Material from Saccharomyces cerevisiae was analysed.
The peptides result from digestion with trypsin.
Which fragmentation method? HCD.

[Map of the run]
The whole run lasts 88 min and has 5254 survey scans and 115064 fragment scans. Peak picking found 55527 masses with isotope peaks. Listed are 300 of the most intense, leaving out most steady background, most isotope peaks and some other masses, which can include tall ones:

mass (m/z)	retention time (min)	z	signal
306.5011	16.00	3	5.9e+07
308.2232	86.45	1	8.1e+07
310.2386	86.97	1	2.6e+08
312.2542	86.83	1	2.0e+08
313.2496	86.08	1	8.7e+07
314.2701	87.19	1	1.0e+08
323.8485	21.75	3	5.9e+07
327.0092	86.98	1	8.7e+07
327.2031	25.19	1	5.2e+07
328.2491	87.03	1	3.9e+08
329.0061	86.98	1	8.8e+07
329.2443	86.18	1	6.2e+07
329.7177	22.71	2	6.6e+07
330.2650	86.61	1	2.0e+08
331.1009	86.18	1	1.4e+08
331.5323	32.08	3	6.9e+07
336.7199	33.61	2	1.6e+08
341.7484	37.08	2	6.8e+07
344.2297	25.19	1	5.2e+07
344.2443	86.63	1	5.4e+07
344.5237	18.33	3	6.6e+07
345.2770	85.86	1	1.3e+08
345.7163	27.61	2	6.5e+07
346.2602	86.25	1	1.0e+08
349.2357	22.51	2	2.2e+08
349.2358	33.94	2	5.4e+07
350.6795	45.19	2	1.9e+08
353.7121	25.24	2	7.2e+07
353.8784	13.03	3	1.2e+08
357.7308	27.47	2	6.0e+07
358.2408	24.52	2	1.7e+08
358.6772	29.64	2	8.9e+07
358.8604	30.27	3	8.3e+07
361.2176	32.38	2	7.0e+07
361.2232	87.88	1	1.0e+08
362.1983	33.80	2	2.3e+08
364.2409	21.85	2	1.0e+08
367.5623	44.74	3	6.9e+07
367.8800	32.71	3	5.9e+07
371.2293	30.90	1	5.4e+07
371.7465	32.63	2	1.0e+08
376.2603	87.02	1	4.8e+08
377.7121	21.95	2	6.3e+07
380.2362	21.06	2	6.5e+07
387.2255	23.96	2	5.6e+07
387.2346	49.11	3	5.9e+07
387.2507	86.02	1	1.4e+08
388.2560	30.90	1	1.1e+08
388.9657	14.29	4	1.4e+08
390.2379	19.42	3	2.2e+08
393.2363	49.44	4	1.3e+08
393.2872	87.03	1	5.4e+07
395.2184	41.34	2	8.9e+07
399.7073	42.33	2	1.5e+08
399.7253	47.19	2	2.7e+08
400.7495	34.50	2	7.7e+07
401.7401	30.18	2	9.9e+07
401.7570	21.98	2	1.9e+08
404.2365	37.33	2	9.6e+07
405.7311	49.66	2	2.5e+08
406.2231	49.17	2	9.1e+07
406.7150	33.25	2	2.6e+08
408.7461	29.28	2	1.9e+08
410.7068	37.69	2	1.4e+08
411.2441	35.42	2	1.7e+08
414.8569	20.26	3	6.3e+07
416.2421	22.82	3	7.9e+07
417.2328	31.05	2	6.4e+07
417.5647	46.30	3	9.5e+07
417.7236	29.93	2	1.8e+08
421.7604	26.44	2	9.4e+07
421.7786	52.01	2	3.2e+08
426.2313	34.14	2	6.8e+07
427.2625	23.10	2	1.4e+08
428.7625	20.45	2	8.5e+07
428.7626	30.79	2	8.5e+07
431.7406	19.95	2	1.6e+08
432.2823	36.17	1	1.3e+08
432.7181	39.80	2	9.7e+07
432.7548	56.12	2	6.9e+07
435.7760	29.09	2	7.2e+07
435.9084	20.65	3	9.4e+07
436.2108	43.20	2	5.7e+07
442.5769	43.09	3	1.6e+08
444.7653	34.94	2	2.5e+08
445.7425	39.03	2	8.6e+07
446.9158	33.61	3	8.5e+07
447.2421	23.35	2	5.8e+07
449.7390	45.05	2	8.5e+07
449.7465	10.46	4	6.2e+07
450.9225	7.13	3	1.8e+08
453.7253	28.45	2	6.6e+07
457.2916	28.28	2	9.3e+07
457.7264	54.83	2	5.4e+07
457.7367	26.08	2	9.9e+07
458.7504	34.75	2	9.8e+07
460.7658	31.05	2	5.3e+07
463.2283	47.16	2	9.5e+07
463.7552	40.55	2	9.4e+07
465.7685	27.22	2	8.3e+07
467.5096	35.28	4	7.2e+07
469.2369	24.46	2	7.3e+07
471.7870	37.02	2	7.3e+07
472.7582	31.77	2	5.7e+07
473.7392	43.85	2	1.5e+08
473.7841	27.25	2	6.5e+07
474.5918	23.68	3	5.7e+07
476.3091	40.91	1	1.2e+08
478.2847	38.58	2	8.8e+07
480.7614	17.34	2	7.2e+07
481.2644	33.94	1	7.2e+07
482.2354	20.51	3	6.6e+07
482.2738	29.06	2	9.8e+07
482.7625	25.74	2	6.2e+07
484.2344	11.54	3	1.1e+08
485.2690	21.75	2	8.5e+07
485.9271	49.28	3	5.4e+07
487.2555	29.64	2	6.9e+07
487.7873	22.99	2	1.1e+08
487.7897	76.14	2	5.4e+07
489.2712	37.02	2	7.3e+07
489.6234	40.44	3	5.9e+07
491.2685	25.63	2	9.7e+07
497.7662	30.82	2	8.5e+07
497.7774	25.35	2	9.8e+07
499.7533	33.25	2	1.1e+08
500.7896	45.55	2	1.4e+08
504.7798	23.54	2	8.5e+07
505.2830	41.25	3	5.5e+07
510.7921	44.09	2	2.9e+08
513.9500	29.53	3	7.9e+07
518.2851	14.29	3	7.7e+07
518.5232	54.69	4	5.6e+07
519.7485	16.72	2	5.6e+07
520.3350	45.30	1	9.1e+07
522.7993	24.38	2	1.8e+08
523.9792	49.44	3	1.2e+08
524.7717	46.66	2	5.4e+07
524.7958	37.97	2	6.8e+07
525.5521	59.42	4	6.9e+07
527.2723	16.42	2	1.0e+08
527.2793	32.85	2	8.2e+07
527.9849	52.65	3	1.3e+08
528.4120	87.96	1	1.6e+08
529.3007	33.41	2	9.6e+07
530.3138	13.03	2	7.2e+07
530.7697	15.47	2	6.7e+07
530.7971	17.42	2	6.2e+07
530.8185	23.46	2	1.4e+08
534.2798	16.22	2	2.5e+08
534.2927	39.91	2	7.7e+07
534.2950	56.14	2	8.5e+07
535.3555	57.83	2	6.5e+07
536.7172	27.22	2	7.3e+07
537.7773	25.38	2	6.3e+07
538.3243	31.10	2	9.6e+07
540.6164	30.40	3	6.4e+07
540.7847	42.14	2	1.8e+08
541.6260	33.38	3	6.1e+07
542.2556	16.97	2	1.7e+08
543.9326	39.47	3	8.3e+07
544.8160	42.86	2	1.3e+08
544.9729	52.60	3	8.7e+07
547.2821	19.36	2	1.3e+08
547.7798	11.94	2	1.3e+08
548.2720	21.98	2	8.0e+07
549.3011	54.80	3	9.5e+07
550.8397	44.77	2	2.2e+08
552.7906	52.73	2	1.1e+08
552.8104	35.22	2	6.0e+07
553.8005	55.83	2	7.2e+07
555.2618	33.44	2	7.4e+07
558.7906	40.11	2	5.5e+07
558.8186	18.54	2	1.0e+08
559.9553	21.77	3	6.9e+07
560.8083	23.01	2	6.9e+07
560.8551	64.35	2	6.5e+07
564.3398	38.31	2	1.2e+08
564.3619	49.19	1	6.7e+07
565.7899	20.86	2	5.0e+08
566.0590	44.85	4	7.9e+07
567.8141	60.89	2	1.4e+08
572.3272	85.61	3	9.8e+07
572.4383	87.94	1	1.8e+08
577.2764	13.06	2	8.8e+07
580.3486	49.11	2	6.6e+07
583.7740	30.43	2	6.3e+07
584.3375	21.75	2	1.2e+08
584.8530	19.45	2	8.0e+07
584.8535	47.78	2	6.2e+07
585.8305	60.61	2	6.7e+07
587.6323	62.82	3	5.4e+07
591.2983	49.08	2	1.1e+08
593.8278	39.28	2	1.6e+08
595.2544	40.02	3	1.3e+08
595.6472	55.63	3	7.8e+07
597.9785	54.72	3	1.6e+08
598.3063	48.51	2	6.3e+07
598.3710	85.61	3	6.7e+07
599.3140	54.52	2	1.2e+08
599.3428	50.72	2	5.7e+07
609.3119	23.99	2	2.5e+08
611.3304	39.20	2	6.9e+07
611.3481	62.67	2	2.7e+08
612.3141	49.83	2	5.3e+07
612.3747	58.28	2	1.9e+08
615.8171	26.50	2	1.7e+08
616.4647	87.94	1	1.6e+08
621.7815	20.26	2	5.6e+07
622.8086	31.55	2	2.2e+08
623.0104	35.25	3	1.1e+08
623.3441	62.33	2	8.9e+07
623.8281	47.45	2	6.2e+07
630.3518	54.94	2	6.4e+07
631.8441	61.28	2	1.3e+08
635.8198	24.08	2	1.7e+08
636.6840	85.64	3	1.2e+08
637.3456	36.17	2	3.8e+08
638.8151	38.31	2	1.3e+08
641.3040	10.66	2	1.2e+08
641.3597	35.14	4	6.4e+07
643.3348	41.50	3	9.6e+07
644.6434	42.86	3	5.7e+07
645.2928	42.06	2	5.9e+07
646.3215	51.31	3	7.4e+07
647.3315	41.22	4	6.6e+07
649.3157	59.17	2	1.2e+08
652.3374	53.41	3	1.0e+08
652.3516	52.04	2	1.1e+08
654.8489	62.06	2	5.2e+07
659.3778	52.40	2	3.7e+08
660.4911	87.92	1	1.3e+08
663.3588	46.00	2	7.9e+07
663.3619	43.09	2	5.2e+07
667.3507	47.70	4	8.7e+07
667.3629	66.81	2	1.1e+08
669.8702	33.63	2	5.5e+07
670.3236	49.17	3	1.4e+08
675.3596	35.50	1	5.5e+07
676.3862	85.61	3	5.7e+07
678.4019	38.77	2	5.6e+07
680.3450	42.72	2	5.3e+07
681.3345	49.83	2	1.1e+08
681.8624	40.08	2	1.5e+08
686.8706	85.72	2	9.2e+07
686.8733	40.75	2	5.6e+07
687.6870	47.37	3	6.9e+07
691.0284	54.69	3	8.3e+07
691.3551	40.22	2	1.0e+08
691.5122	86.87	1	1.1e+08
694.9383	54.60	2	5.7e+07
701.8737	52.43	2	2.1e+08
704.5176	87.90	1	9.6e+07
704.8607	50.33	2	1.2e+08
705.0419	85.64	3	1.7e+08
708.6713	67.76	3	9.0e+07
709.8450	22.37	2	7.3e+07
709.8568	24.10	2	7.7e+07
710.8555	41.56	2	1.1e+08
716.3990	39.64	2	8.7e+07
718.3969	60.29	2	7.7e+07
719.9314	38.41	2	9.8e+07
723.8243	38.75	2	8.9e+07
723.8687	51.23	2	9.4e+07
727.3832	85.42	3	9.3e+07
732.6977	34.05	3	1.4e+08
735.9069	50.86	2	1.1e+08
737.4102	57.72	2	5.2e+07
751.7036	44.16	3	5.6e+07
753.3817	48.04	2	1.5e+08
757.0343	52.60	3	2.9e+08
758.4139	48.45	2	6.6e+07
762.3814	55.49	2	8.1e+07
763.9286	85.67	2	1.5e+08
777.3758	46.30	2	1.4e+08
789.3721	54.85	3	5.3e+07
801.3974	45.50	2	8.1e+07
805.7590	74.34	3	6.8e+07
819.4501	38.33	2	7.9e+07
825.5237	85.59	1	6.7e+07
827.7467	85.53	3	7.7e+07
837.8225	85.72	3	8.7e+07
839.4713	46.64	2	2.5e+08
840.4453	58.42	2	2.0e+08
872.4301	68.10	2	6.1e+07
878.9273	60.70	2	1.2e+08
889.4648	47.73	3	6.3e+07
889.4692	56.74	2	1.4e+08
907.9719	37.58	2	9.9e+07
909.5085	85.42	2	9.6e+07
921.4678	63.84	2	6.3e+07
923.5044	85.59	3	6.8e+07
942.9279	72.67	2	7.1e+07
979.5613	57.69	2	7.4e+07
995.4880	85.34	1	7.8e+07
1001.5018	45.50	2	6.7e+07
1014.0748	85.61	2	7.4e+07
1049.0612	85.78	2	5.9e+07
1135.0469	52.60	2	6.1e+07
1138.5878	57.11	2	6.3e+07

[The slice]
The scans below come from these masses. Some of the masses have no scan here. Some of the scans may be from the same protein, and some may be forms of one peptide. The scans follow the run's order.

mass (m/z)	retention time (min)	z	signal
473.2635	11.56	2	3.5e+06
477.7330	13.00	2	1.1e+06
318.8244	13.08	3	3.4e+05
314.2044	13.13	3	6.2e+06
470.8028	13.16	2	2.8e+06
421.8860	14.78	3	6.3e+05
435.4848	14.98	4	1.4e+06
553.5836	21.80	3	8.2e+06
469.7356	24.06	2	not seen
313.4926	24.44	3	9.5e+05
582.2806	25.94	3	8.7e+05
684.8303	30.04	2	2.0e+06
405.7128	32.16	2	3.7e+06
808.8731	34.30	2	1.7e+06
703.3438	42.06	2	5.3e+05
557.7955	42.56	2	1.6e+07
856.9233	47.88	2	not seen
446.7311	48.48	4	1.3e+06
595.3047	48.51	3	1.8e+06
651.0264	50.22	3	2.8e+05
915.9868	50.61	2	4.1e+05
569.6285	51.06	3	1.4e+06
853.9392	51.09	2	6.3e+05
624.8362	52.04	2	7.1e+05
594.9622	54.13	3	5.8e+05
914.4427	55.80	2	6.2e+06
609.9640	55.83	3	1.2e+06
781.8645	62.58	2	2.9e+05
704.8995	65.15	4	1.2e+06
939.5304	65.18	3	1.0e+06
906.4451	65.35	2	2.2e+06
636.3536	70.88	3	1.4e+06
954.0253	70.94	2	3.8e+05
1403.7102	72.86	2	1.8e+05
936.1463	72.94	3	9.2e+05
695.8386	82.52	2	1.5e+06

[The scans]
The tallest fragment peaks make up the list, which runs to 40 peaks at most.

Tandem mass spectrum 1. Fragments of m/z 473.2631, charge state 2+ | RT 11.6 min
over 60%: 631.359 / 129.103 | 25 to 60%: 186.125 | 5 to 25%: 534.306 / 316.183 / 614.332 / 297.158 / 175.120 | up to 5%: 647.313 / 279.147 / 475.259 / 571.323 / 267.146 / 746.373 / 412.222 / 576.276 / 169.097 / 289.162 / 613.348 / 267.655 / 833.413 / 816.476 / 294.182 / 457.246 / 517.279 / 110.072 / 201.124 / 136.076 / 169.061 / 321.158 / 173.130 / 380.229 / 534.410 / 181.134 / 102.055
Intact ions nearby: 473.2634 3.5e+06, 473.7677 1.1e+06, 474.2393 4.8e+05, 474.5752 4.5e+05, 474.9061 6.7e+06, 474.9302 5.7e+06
Proposed peptide: [Acetyl]-SGKPPVYR (confidence 99%)
Fragment assignments:
* 631.359 = y5+
* 186.125 = int GK
* 534.306 = y4+
* 316.183 = y5++
* 614.332 = y5-NH3+
* 297.158 = b3-H2O+
* 175.120 = y1+
* 412.222 = b4+
* 267.655 = y4++
* 816.476 = y7+
* 294.182 = int PPV
* 457.246 = int PPVY
* 517.279 = y4-NH3+
* 136.076 = imm. Y
* 169.061 = b2-H2O+
* 321.158 = y2-NH3+
* 380.229 = y6++
* 102.055 = a1+

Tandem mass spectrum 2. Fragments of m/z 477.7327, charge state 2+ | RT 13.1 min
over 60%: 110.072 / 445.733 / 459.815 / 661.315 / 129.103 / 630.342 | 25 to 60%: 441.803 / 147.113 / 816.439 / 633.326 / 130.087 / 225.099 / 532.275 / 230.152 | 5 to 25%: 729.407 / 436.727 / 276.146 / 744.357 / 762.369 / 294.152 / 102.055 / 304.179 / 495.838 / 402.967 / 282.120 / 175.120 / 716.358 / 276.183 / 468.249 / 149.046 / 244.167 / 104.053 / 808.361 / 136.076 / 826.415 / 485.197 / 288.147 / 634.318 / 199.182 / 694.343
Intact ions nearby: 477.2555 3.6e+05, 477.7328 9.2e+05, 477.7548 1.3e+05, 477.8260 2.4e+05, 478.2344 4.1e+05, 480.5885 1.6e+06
Proposed peptide: RFPMEM[Oxidation]K (confidence 98%)
Fragment assignments:
* 445.733 = prec-CH4SO++
* 661.315 = b5+
* 129.103 = y1-H2O+
* 147.113 = y1+
* 633.326 = a5+
* 130.087 = y1-NH3+
* 532.275 = b4+
* 230.152 = y2-CH4SO+
* 744.357 = b6-CH4SO+
* 294.152 = y2+
* 102.055 = imm. E
* 304.179 = b2+
* 276.183 = a2+
* 104.053 = imm. M
* 808.361 = b6+

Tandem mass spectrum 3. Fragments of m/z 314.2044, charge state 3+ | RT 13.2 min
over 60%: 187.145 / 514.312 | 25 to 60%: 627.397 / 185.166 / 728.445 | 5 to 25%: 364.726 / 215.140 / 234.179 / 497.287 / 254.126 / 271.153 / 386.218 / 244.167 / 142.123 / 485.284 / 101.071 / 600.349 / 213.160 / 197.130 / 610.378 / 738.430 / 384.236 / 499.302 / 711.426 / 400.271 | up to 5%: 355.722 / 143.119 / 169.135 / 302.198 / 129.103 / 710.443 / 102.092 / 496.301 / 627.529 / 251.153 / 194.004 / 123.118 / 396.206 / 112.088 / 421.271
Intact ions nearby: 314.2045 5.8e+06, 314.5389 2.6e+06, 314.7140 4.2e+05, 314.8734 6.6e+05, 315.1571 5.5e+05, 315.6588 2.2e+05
Proposed peptide: VITLNRPK (confidence 99%)
Fragment assignments:
* 187.145 = int IT-CO
* 514.312 = y4+
* 627.397 = y5+
* 185.166 = a2+
* 728.445 = y6+
* 364.726 = y6++
* 215.140 = int IT
* 497.287 = y4-NH3+
* 271.153 = int NR
* 244.167 = y2+
* 485.284 = int TLNR
* 213.160 = b2+
* 197.130 = int IT-H2O
* 384.236 = int LNR
* 400.271 = y3+
* 355.722 = y6-H2O++
* 129.103 = y1-H2O+
* 496.301 = y4-H2O+
* 112.088 = imm. R-NH3
* 421.271 = y7++

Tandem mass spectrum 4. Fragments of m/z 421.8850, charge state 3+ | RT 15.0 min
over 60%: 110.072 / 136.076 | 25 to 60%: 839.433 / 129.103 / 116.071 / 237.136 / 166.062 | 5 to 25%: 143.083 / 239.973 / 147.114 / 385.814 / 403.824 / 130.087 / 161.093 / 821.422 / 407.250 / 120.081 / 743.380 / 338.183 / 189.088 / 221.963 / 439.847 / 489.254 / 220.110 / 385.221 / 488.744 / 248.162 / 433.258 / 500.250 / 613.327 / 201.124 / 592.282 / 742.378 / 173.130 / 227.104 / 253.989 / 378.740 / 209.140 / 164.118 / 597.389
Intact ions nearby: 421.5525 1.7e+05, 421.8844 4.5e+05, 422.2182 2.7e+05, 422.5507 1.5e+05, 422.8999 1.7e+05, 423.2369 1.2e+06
Proposed peptide: STVHPEIDHTK (confidence 99%)
Fragment assignments:
* 110.072 = imm. H
* 839.433 = y7+
* 129.103 = y1-H2O+
* 116.071 = y2-NH3++
* 237.136 = int VH
* 147.114 = y1+
* 130.087 = y1-NH3+
* 161.093 = a2+
* 821.422 = y7-H2O+
* 338.183 = int TVH
* 189.088 = b2+
* 385.221 = y3+
* 248.162 = y2+
* 500.250 = y4+
* 201.124 = int TV
* 742.378 = y6+
* 173.130 = int TV-CO
* 227.104 = int PE
* 209.140 = int VH-CO

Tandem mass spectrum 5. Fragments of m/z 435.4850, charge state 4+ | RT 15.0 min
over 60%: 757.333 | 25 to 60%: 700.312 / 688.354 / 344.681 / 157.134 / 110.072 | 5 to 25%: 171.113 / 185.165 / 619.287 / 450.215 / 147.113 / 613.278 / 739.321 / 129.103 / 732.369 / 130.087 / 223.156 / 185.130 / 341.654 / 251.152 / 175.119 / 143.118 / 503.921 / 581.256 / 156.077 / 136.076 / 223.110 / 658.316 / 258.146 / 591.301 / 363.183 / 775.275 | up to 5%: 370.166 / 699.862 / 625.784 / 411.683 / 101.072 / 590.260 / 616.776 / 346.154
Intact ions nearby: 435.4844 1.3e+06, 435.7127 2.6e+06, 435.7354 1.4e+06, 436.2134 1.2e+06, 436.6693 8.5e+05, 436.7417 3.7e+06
Proposed peptide: LVQENSRDHIESAIK (confidence 60%)
Fragment assignments:
* 110.072 = imm. H
* 185.165 = a2+
* 147.113 = y1+
* 129.103 = y1-H2O+
* 130.087 = y1-NH3+
* 699.862 = y12++
* 101.072 = imm. Q
Probable second peptide in the scan: IGSYSGMR (2+), giving b2+ 171.113, y1+ 175.119, b3+ 258.146, y3+ 363.183, y4+ 450.215, y5+ 613.278, y6+ 700.312, y7+ 757.333

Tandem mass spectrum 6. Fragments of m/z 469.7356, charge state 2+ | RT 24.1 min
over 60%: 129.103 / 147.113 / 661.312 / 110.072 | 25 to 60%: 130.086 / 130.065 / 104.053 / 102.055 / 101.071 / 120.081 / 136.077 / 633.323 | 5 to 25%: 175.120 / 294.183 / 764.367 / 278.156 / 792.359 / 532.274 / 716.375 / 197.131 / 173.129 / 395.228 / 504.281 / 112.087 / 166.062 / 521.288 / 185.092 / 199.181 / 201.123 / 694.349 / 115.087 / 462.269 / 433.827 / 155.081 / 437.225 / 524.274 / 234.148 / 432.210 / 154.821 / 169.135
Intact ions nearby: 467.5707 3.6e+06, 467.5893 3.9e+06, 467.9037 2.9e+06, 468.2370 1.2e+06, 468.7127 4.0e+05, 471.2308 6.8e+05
Relative to scan 2, this peptide measures about 15.99 Da lighter. Shared peaks include scan 2's b4+, b5+ and y1+. Moved by the same mass: that scan's b6+ to 792.359, y2+ to 278.156.
Proposed peptide: RFPMEMK (confidence 80%)
Fragment assignments:
* 129.103 = y1-H2O+
* 147.113 = y1+
* 661.312 = b5+
* 130.086 = y1-NH3+
* 104.053 = imm. M
* 102.055 = imm. E
* 120.081 = imm. F
* 633.323 = a5+
* 764.367 = a6+
* 278.156 = y2+
* 792.359 = b6+
* 532.274 = b4+
* 504.281 = a4+
* 112.087 = imm. R-NH3

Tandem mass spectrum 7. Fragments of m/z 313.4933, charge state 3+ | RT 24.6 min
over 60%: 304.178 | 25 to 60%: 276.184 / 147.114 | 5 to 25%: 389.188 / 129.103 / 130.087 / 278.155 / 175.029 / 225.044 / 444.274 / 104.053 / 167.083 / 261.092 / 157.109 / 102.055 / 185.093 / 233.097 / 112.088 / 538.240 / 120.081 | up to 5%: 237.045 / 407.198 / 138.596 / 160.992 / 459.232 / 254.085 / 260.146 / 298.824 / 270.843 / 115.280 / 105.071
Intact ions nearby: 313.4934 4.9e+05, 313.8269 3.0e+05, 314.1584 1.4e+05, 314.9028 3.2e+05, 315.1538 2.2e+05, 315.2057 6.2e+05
Relative to scan 2, this peptide measures about 15.99 Da lighter. The peaks in common include that scan's b2+ and y1+. Shifted by that mass: that scan's y2+ to 278.155.
Proposed peptide: RFPMEMK (confidence 99%)
Fragment assignments:
* 304.178 = b2+
* 276.184 = a2+
* 147.114 = y1+
* 389.188 = y3-H2O+
* 129.103 = y1-H2O+
* 130.087 = y1-NH3+
* 278.155 = y2+
* 104.053 = imm. M
* 261.092 = int ME
* 102.055 = imm. E
* 233.097 = int ME-CO
* 112.088 = imm. R-NH3
* 538.240 = y4+
* 120.081 = imm. F
* 407.198 = y3+
* 260.146 = y2-H2O+

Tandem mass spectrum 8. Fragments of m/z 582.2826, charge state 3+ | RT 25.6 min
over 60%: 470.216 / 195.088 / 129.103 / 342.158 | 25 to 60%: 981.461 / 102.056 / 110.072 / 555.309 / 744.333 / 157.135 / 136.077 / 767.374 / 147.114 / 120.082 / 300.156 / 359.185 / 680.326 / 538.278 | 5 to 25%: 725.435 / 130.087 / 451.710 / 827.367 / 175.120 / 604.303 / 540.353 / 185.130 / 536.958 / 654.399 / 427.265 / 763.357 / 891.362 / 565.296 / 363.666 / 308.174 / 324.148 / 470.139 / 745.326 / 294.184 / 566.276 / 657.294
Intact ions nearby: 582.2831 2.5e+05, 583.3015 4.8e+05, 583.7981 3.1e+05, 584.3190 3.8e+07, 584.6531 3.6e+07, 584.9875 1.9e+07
Proposed peptide: KLNALNAEM[Oxidation]SESM[Oxidation]FK (confidence 99%)
Fragment assignments:
* 129.103 = y1-H2O+
* 102.056 = imm. E
* 744.333 = y6+
* 147.114 = y1+
* 120.082 = imm. F
* 680.326 = y6-CH4SO+
* 725.435 = b7+
* 130.087 = y1-NH3+
* 827.367 = y7-CH4SO+
* 540.353 = b5+
* 654.399 = b6+
* 427.265 = b4+
* 891.362 = y7+
* 363.666 = y6-H2O++
* 294.184 = y2+
* 657.294 = y5+

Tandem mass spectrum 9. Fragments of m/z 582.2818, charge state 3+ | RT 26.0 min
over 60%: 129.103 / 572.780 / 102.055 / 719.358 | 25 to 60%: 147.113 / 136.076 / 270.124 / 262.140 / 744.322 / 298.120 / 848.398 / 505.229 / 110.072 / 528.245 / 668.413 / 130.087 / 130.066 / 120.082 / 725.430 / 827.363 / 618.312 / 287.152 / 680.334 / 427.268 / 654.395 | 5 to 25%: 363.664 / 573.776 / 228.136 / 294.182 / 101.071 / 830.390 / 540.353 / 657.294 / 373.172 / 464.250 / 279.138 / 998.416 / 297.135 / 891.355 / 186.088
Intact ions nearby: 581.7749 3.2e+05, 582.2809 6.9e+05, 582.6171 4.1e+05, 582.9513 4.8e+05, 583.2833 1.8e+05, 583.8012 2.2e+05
The same precursor as scan 8 and at about the same time. Recurring here: scan 8's b5+, b6+, b7+, y1+, y2+, y5+, y6+ and y7+.
Proposed peptide: KLNALNAEM[Oxidation]SESM[Oxidation]FK (confidence 99%)
Fragment assignments:
* 129.103 = y1-H2O+
* 102.055 = imm. E
* 147.113 = y1+
* 744.322 = y6+
* 528.245 = y4+
* 130.087 = y1-NH3+
* 120.082 = imm. F
* 725.430 = b7+
* 827.363 = y7-CH4SO+
* 427.268 = b4+
* 654.395 = b6+
* 363.664 = y6-H2O++
* 294.182 = y2+
* 540.353 = b5+
* 657.294 = y5+
* 464.250 = y4-CH4SO+
* 891.355 = y7+
Probable second peptide in the scan: QWETLNEDK (2+), giving y2+ 262.140, y4+ 505.229, y5+ 618.312, y6+ 719.358, y7+ 848.398

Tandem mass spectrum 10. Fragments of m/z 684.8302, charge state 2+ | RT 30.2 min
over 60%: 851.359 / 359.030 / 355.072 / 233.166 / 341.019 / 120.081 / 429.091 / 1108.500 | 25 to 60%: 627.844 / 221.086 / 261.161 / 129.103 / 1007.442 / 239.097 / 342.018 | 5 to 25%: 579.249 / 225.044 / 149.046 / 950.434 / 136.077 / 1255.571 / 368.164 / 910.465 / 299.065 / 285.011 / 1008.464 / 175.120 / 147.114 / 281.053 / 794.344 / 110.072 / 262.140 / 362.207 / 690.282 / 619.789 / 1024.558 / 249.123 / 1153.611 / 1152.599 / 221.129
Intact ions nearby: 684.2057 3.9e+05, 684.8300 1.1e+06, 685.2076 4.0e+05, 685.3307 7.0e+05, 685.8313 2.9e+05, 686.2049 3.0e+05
Proposed peptide: IFTGVGSQGMEDK (confidence 99%)
Fragment assignments:
* 851.359 = y8+
* 233.166 = a2+
* 120.081 = imm. F
* 1108.500 = y11+
* 261.161 = b2+
* 129.103 = y1-H2O+
* 1007.442 = y10+
* 579.249 = y5+
* 950.434 = y9+
* 1255.571 = y12+
* 147.114 = y1+
* 794.344 = y7+
* 262.140 = y2+
* 362.207 = b3+
* 690.282 = y6-NH3+
* 249.123 = int FT
* 221.129 = int FT-CO

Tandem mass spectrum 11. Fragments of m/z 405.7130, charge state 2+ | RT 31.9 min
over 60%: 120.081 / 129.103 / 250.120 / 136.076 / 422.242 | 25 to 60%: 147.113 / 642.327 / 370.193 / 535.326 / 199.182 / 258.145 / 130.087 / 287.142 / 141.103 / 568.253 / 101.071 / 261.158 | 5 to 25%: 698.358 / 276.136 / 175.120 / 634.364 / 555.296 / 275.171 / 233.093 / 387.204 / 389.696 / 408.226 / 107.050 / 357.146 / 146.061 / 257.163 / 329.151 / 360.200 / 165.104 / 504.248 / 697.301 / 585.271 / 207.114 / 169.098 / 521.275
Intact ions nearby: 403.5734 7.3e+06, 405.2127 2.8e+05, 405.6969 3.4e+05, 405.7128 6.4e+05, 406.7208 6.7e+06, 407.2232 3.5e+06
Proposed peptide: APSFFNK (confidence 99%)
Fragment assignments:
* 120.081 = imm. F
* 129.103 = y1-H2O+
* 147.113 = y1+
* 642.327 = y5+
* 370.193 = y6++
* 130.087 = y1-NH3+
* 141.103 = a2+
* 261.158 = y2+
* 555.296 = y4+
* 408.226 = y3+
* 169.098 = b2+

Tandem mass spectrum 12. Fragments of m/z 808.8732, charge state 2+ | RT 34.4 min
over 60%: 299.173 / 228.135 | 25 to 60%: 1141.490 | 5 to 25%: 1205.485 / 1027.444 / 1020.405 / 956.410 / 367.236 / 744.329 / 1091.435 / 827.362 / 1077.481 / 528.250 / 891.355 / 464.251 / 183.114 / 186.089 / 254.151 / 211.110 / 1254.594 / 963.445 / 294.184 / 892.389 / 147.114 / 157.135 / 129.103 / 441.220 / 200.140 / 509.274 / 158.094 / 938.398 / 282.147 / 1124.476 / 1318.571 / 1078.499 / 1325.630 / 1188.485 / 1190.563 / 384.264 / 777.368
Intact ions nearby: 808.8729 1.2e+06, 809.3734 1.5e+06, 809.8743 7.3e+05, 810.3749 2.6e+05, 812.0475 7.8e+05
Relative to scan 9, the neutral mass is about 128.09 Da lighter. Shared peaks include that scan's y1+, y2+, y4+, y6+ and y7+. Shifted by that mass: that scan's b4+ to 299.173 (b3+ here).
Proposed peptide: LNALNAEM[Oxidation]SESM[Oxidation]FK (confidence 99%)
Fragment assignments:
* 299.173 = b3+
* 228.135 = b2+
* 1141.490 = y10-CH4SO+
* 1205.485 = y10+
* 1027.444 = y9-CH4SO+
* 1020.405 = y8+
* 956.410 = y8-CH4SO+
* 744.329 = y6+
* 1091.435 = y9+
* 827.362 = y7-CH4SO+
* 528.250 = y4+
* 891.355 = y7+
* 464.251 = y4-CH4SO+
* 186.089 = int NA
* 211.110 = b2-NH3+
* 294.184 = y2+
* 147.114 = y1+
* 129.103 = y1-H2O+
* 441.220 = y3+
* 200.140 = a2+
* 509.274 = b5-NH3+
* 158.094 = int NA-CO
* 282.147 = b3-NH3+
* 1318.571 = y11+

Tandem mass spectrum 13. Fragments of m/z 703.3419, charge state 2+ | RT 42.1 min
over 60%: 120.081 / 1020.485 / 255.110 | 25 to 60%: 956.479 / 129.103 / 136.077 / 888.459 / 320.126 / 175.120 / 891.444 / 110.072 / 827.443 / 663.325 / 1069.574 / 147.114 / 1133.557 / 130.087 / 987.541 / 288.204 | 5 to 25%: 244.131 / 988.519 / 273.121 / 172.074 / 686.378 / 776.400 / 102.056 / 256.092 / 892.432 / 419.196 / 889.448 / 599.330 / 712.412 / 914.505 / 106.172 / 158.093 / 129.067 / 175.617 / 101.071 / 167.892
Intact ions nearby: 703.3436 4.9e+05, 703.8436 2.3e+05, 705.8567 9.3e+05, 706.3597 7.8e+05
Proposed peptide: NGTIEDIM[Oxidation]NNLR (confidence 99%)
Fragment assignments:
* 1020.485 = y8+
* 255.110 = b3-H2O+
* 956.479 = y8-CH4SO+
* 175.120 = y1+
* 891.444 = y7+
* 827.443 = y7-CH4SO+
* 663.325 = y5+
* 1069.574 = y9-CH4SO+
* 1133.557 = y9+
* 288.204 = y2+
* 273.121 = b3+
* 172.074 = b2+
* 776.400 = y6+
* 102.056 = imm. E
* 256.092 = b3-NH3+
* 599.330 = y5-CH4SO+
* 712.412 = y6-CH4SO+
* 158.093 = y1-NH3+

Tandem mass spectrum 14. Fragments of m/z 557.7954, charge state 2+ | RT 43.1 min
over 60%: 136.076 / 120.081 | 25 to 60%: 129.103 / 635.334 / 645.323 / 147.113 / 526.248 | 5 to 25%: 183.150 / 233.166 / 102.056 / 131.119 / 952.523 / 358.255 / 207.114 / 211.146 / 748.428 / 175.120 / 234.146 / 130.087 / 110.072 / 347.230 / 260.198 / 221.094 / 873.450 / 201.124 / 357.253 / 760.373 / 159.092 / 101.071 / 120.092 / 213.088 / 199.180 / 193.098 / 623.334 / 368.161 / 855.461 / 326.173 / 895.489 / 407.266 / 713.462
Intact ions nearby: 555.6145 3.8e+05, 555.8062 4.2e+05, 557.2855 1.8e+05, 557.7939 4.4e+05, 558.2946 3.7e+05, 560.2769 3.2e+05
Proposed peptide: not identified

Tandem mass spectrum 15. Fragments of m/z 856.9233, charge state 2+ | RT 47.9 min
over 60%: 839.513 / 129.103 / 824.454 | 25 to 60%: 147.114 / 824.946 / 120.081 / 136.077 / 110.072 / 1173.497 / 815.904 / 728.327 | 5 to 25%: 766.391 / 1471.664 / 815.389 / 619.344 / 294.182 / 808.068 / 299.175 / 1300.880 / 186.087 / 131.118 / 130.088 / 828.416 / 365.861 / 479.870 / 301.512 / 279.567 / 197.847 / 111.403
Proposed peptide: KLNALNAEMSESMFK (confidence 90%)
Fragment assignments:
* 129.103 = y1-H2O+
* 147.114 = y1+
* 120.081 = imm. F
* 1173.497 = y10+
* 728.327 = y6+
* 1471.664 = y13+
* 294.182 = y2+
* 299.175 = int LNA
* 130.088 = y1-NH3+

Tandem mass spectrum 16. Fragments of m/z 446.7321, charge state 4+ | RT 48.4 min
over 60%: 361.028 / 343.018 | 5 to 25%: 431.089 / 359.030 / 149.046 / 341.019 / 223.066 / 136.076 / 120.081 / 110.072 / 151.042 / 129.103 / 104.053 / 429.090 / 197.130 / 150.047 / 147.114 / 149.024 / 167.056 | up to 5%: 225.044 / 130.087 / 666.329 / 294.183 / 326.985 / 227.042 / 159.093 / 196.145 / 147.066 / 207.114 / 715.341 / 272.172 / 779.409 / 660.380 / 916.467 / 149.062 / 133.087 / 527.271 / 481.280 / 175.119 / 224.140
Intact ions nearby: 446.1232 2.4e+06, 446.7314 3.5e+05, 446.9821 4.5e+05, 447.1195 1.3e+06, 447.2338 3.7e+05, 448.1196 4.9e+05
Proposed peptide: QLISGMTHHLGWEFK (confidence 90%)
Fragment assignments:
* 120.081 = imm. F
* 110.072 = imm. H
* 129.103 = y1-H2O+
* 104.053 = imm. M
* 147.114 = y1+
* 130.087 = y1-NH3+
* 666.329 = y5+
* 294.183 = y2+
* 159.093 = imm. W
* 715.341 = y12++
* 779.409 = y6+
* 916.467 = y7+
* 527.271 = y8++
* 481.280 = b5-H2O+
* 224.140 = b2-H2O+

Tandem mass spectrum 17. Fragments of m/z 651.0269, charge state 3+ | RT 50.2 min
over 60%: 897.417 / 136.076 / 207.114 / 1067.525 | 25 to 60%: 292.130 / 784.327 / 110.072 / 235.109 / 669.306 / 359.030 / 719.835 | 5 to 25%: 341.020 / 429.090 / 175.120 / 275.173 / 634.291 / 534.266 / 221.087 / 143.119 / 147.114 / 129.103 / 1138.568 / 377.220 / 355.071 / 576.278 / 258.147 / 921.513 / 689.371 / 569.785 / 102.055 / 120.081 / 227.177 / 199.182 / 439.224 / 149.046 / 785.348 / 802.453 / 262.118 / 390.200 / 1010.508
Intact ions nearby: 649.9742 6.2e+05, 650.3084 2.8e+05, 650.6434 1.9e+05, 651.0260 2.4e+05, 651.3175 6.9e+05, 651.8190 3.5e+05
Proposed peptide: ILVHTIEDVELIHYEK (confidence 90%)
Fragment assignments:
* 136.076 = imm. Y
* 110.072 = imm. H
* 147.114 = y1+
* 129.103 = y1-H2O+
* 576.278 = y4+
* 258.147 = y2-H2O+
* 921.513 = b8+
* 689.371 = y5+
* 102.055 = imm. E
* 227.177 = b2+
* 199.182 = a2+
* 439.224 = y3+
* 802.453 = y6+

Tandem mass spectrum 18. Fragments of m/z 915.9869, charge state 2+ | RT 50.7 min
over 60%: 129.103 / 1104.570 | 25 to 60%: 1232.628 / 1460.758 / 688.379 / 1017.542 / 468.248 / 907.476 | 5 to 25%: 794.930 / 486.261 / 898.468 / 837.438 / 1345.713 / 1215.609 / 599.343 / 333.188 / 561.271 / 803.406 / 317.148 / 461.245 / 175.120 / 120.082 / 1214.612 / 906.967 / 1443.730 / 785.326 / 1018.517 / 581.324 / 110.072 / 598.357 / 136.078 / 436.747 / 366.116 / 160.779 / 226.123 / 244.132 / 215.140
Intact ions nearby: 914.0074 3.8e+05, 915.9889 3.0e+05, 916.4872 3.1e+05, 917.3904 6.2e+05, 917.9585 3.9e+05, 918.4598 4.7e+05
Proposed peptide: ELKDLQSTLDNIQSAR (confidence 99%)
Fragment assignments:
* 1104.570 = y10+
* 1232.628 = y11+
* 1460.758 = y13+
* 688.379 = y6+
* 1017.542 = y9+
* 468.248 = b4-H2O+
* 907.476 = prec-NH3++
* 794.930 = y14++
* 486.261 = b4+
* 898.468 = b8-NH3+
* 1345.713 = y12+
* 1215.609 = y11-NH3+
* 599.343 = b5+
* 333.188 = y3+
* 803.406 = y7+
* 317.148 = int QST
* 461.245 = y4+
* 175.120 = y1+
* 1214.612 = y11-H2O+
* 906.967 = prec-H2O++
* 1443.730 = y13-NH3+
* 581.324 = b5-H2O+
* 244.132 = int KD
* 215.140 = a2+

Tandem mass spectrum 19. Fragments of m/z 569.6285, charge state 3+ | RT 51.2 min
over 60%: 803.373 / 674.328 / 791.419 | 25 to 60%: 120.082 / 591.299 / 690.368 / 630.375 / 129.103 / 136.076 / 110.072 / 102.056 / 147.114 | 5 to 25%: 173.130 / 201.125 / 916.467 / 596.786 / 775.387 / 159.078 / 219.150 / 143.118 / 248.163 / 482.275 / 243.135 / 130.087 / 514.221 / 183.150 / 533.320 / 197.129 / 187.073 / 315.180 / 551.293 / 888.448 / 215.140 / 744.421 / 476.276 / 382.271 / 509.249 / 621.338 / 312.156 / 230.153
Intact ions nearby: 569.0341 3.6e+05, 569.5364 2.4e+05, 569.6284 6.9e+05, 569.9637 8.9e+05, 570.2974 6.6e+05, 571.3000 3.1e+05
Proposed peptide: SARPFDELTVDDLTK (confidence 99%)
Fragment assignments:
* 803.373 = b7+
* 674.328 = b6+
* 791.419 = y7+
* 120.082 = imm. F
* 591.299 = y5+
* 690.368 = y6+
* 129.103 = y1-H2O+
* 102.056 = imm. E
* 147.114 = y1+
* 173.130 = int TV-CO
* 201.125 = int TV
* 916.467 = b8+
* 159.078 = b2+
* 248.163 = y2+
* 243.135 = int EL
* 130.087 = y1-NH3+
* 197.129 = int LT-H2O
* 315.180 = b3+
* 215.140 = int LT
* 476.276 = y4+
* 509.249 = b9++
* 230.153 = y2-H2O+

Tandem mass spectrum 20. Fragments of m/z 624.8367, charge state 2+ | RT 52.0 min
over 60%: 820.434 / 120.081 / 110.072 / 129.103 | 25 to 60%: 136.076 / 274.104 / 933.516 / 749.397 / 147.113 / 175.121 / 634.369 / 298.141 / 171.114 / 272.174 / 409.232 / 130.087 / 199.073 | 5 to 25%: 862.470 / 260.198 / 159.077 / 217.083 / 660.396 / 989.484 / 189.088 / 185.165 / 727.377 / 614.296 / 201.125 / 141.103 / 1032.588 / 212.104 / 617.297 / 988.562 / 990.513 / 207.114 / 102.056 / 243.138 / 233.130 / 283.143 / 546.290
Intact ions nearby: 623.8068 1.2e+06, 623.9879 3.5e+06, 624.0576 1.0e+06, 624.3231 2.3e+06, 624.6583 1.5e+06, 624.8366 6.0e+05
Proposed peptide: ESVLADNVVFR (confidence 99%)
Fragment assignments:
* 820.434 = y7+
* 120.081 = imm. F
* 933.516 = y8+
* 749.397 = y6+
* 175.121 = y1+
* 634.369 = y5+
* 298.141 = b3-H2O+
* 199.073 = b2-H2O+
* 217.083 = b2+
* 189.088 = a2+
* 1032.588 = y9+
* 102.056 = a1+

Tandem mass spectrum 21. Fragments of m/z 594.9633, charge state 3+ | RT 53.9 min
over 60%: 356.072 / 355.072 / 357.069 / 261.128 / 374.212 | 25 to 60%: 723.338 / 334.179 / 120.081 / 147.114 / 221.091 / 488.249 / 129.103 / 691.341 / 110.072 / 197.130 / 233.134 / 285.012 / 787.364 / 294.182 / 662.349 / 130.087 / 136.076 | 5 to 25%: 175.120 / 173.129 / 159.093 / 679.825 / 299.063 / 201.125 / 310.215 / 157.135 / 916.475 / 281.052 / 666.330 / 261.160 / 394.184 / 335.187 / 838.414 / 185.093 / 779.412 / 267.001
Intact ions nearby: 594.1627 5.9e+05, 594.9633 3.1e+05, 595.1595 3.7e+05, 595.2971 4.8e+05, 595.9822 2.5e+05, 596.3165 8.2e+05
Relative to scan 16, the neutral mass is about 1.03 Da lighter. The peaks in common include that scan's y1+, y2+, y5+, y6+ and y7+.
Proposed peptide: [Gln->pyro-Glu]-QLISGM[Oxidation]THHLGWEFK (confidence 99%)
Fragment assignments:
* 723.338 = y12++
* 120.081 = imm. F
* 147.114 = y1+
* 129.103 = y1-H2O+
* 691.341 = y12-CH4SO++
* 110.072 = imm. H
* 197.130 = a2+
* 294.182 = y2+
* 130.087 = y1-NH3+
* 159.093 = imm. W
* 679.825 = y11++
* 310.215 = a3+
* 916.475 = y7+
* 666.330 = y5+
* 779.412 = y6+

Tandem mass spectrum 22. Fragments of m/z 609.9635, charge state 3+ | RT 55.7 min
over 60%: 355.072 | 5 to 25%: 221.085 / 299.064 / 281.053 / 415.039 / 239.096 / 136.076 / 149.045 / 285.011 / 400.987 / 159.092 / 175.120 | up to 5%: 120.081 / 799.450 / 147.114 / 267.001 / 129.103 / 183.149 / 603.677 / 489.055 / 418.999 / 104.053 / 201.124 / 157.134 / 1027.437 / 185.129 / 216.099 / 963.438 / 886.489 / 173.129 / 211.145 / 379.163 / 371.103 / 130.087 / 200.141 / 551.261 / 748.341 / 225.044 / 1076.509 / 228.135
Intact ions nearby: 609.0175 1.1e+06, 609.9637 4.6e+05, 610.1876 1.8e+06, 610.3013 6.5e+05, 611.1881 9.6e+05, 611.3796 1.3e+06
Proposed peptide: NTYVPILSGANM[Oxidation]NFDR (confidence 90%)
Fragment assignments:
* 136.076 = imm. Y
* 175.120 = y1+
* 120.081 = imm. F
* 104.053 = imm. M
* 1027.437 = y9+
* 216.099 = b2+
* 963.438 = y9-CH4SO+
* 379.163 = b3+
* 551.261 = y4+
* 748.341 = y6-CH4SO+

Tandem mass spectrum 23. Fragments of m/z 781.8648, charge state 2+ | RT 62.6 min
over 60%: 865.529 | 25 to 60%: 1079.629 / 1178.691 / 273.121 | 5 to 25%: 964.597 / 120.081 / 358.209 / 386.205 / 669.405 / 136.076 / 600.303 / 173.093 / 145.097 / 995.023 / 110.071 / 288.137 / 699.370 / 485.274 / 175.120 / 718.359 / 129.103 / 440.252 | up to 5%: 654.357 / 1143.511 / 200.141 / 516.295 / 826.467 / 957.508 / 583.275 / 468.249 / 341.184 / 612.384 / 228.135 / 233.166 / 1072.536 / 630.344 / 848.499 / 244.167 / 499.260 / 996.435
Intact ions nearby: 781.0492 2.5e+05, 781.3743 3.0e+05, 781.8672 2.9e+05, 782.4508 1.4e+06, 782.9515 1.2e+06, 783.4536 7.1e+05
Proposed peptide: GTFIFEFNEENSK at M+1 (confidence 60%)
Fragment assignments:
* 120.081 = imm. F
* 288.137 = b3-H2O+
* 129.103 = y1-H2O+
* 1143.511 = y9+
* 996.435 = y8+

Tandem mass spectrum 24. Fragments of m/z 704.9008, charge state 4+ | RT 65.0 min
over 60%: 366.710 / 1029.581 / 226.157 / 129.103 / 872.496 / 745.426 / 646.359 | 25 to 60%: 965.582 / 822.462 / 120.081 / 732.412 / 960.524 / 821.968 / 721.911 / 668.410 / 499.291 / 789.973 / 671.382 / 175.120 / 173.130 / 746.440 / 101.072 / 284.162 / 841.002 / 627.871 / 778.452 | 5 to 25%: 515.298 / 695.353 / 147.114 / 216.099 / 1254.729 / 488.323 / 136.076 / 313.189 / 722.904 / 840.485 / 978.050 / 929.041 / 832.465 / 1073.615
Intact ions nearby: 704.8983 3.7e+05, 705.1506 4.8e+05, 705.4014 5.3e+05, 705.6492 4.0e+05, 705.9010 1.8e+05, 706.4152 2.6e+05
Proposed peptide: KEQLFVSQLTSITSPKPSLPM[Oxidation]SLLR (confidence 99%)
Fragment assignments:
* 366.710 = y6++
* 1029.581 = y9+
* 226.157 = int PK
* 872.496 = y16++
* 745.426 = b6+
* 646.359 = b5+
* 965.582 = y9-CH4SO+
* 822.462 = y15++ M+1
* 120.081 = imm. F
* 732.412 = y6+
* 960.524 = b8+
* 821.968 = y15++
* 721.911 = y13++
* 668.410 = y6-CH4SO+
* 499.291 = b4+
* 789.973 = y15-CH4SO++
* 671.382 = y12++
* 175.120 = y1+
* 101.072 = imm. Q
* 627.871 = y11++
* 778.452 = y14++
* 515.298 = y9++
* 216.099 = int SQ
* 1254.729 = y11+
* 488.323 = y4+
* 313.189 = int SPK
* 929.041 = y17++
* 832.465 = b7+
* 1073.615 = b9+

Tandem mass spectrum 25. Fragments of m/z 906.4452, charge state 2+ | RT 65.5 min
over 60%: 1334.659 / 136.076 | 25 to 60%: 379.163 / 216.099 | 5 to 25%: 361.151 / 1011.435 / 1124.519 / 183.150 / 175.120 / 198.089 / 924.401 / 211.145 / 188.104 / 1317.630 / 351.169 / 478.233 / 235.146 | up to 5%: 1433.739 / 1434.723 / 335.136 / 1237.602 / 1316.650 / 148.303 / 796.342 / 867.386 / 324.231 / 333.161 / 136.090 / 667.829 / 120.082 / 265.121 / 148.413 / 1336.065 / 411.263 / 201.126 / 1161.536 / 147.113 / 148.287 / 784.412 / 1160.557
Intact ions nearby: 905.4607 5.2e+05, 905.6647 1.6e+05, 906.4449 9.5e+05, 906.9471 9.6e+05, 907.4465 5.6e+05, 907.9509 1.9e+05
Relative to scan 22, this peptide measures about 15.99 Da lighter. Recurring here: scan 22's b2+, b3+ and y1+. Moved by the same mass: that scan's y9+ to 1011.435.
Proposed peptide: NTYVPILSGANMNFDR (confidence 99%)
Fragment assignments:
* 1334.659 = y12+
* 136.076 = imm. Y
* 379.163 = b3+
* 216.099 = b2+
* 361.151 = b3-H2O+
* 1011.435 = y9+
* 1124.519 = y10+
* 183.150 = int PI-CO
* 175.120 = y1+
* 198.089 = b2-H2O+
* 924.401 = y8+
* 211.145 = int PI
* 188.104 = a2+
* 1317.630 = y12-NH3+
* 351.169 = a3+
* 478.233 = b4+
* 1433.739 = y13+
* 1237.602 = y11+
* 1316.650 = y12-H2O+
* 796.342 = y6+
* 867.386 = y7+
* 324.231 = int PIL
* 667.829 = y12++
* 120.082 = imm. F
* 265.121 = int TY
* 411.263 = int PILS
* 201.126 = int LS

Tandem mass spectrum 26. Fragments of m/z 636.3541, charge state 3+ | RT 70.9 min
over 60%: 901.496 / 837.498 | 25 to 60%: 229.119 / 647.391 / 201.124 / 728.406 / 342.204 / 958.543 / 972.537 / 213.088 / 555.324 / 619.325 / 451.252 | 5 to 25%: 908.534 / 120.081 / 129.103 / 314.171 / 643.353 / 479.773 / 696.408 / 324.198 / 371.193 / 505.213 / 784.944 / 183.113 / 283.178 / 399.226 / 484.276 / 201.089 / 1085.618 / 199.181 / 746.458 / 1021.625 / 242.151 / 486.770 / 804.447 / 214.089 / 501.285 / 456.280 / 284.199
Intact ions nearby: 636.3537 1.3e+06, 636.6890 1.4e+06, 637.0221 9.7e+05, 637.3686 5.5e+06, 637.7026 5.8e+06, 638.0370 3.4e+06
Proposed peptide: EVFM[Oxidation]LVTLPDVPGAFKK (confidence 90%)
Fragment assignments:
* 229.119 = b2+
* 647.391 = y6+
* 201.124 = a2+
* 958.543 = y9+
* 120.081 = imm. F
* 129.103 = y1-H2O+
* 479.773 = y9++
* 324.198 = y6++
* 505.213 = b4-H2O+
* 746.458 = y7+
* 501.285 = int PGAFK

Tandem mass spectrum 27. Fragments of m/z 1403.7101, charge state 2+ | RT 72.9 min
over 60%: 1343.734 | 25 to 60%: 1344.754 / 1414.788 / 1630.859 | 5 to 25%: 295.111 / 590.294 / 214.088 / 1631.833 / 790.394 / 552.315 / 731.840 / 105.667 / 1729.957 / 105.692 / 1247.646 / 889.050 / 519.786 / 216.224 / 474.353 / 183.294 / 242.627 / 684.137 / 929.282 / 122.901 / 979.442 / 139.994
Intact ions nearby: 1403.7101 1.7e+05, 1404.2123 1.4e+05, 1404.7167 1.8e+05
Proposed peptide: FM[Oxidation]TTQPQLNVTDAPPVLFTVQDTAR (confidence 90%)
Fragment assignments:
* 1343.734 = y12+
* 1414.788 = y13+
* 1630.859 = y15+
* 295.111 = b2+
* 590.294 = y5+
* 790.394 = y7+
* 552.315 = int PQLNV
* 1247.646 = y23-H2O++

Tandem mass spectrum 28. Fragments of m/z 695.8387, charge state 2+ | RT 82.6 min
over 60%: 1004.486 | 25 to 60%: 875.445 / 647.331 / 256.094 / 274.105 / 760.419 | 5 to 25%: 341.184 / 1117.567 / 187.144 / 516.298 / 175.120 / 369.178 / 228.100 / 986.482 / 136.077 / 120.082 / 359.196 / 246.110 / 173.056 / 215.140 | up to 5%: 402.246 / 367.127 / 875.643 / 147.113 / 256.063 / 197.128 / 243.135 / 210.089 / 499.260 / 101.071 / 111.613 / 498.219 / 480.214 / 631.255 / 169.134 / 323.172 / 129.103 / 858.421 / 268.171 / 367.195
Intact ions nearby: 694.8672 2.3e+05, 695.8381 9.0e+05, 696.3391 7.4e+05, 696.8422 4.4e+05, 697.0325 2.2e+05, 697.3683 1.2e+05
Proposed peptide: N[Deamidated]GTIEDIMNNLR (confidence 99%)
Fragment assignments:
* 1004.486 = y8+
* 875.445 = y7+
* 647.331 = y5+
* 256.094 = b3-H2O+
* 274.105 = b3+
* 760.419 = y6+
* 1117.567 = y9+
* 187.144 = int TI-CO
* 516.298 = y4+
* 175.120 = y1+
* 369.178 = b4-H2O+
* 986.482 = y8-H2O+
* 246.110 = a3+
* 173.056 = b2+
* 215.140 = int TI
* 402.246 = y3+
* 197.128 = int TI-H2O
* 243.135 = int IE
* 499.260 = y4-NH3+
* 498.219 = b5-H2O+
* 631.255 = b6+
* 858.421 = y7-NH3+

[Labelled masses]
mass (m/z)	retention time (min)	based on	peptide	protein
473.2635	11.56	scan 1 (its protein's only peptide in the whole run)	[Acetyl]-SGKPPVYR	MRP10 (rests on one peptide)
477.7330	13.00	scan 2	RFPMEM[Oxidation]K	MRPL28
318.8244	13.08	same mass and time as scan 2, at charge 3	RFPMEM[Oxidation]K	MRPL28
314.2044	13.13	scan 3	VITLNRPK	EHD3
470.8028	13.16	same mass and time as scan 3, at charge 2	VITLNRPK	EHD3
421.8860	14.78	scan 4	STVHPEIDHTK	ILV1
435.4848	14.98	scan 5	LVQENSRDHIESAIK (uncertain)	EHD3, if the peptide is right
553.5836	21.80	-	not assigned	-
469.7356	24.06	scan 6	RFPMEMK (uncertain)	MRPL28, if the peptide is right
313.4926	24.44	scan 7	RFPMEMK	MRPL28
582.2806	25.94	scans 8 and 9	KLNALNAEM[Oxidation]SESM[Oxidation]FK	EHD3
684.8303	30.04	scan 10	IFTGVGSQGMEDK	YNR040W
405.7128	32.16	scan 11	APSFFNK	YNR040W
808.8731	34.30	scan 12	LNALNAEM[Oxidation]SESM[Oxidation]FK	EHD3
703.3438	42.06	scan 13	NGTIEDIM[Oxidation]NNLR	EHD3
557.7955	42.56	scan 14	not assigned	-
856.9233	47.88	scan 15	KLNALNAEMSESMFK	EHD3
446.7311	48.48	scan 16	QLISGMTHHLGWEFK	APE2
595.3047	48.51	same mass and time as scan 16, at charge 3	QLISGMTHHLGWEFK	APE2
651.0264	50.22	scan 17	ILVHTIEDVELIHYEK	YGR053C
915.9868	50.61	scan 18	ELKDLQSTLDNIQSAR	ATP7
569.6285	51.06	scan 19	SARPFDELTVDDLTK	ATP7
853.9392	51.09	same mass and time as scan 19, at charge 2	SARPFDELTVDDLTK	ATP7
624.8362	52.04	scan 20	ESVLADNVVFR	YGR053C
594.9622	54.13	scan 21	[Gln->pyro-Glu]-QLISGM[Oxidation]THHLGWEFK	APE2
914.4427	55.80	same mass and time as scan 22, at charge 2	NTYVPILSGANM[Oxidation]NFDR	ILV1
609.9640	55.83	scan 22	NTYVPILSGANM[Oxidation]NFDR	ILV1
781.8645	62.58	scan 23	GTFIFEFNEENSK at M+1 (uncertain)	YGR053C, if the peptide is right
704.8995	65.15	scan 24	KEQLFVSQLTSITSPKPSLPM[Oxidation]SLLR	EHD3
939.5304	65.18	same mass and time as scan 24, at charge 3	KEQLFVSQLTSITSPKPSLPM[Oxidation]SLLR	EHD3
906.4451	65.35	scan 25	NTYVPILSGANMNFDR	ILV1
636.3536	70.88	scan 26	EVFM[Oxidation]LVTLPDVPGAFKK	ILV1
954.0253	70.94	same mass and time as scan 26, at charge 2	EVFM[Oxidation]LVTLPDVPGAFKK	ILV1
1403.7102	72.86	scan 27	FM[Oxidation]TTQPQLNVTDAPPVLFTVQDTAR	EHD3
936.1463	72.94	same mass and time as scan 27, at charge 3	FM[Oxidation]TTQPQLNVTDAPPVLFTVQDTAR	EHD3
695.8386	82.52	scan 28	N[Deamidated]GTIEDIMNNLR	EHD3

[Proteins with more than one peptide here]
- Scans 3, 8, 9, 12, 13, 15, 24, 27 and 28: 6 peptides of Small ribosomal subunit protein mS47 (EHD3, P28817). These scans cover residues 24-71, 294-305 and 392-416 of its 500 residues. Scan 5 may belong here too.
- Scans 4, 22, 25 and 26: 3 peptides of Threonine dehydratase, mitochondrial (ILV1, P00927). These scans cover residues 351-377 and 392-408 of its 576 residues.
- Scans 10 and 11: 2 peptides of Uncharacterized protein YNR040W (YNR040W, P53736). These scans cover residues 161-173 and 185-191 of its 256 residues.
- Scans 17 and 20: 2 peptides of Uncharacterized protein YGR053C (YGR053C, P53234). These scans cover residues 53-63 and 258-273 of its 283 residues. Scan 23 may belong here too.
- Scans 18 and 19: 2 peptides of ATP synthase subunit d, mitochondrial (ATP7, P30902). These scans cover residues 114-141 of its 174 residues.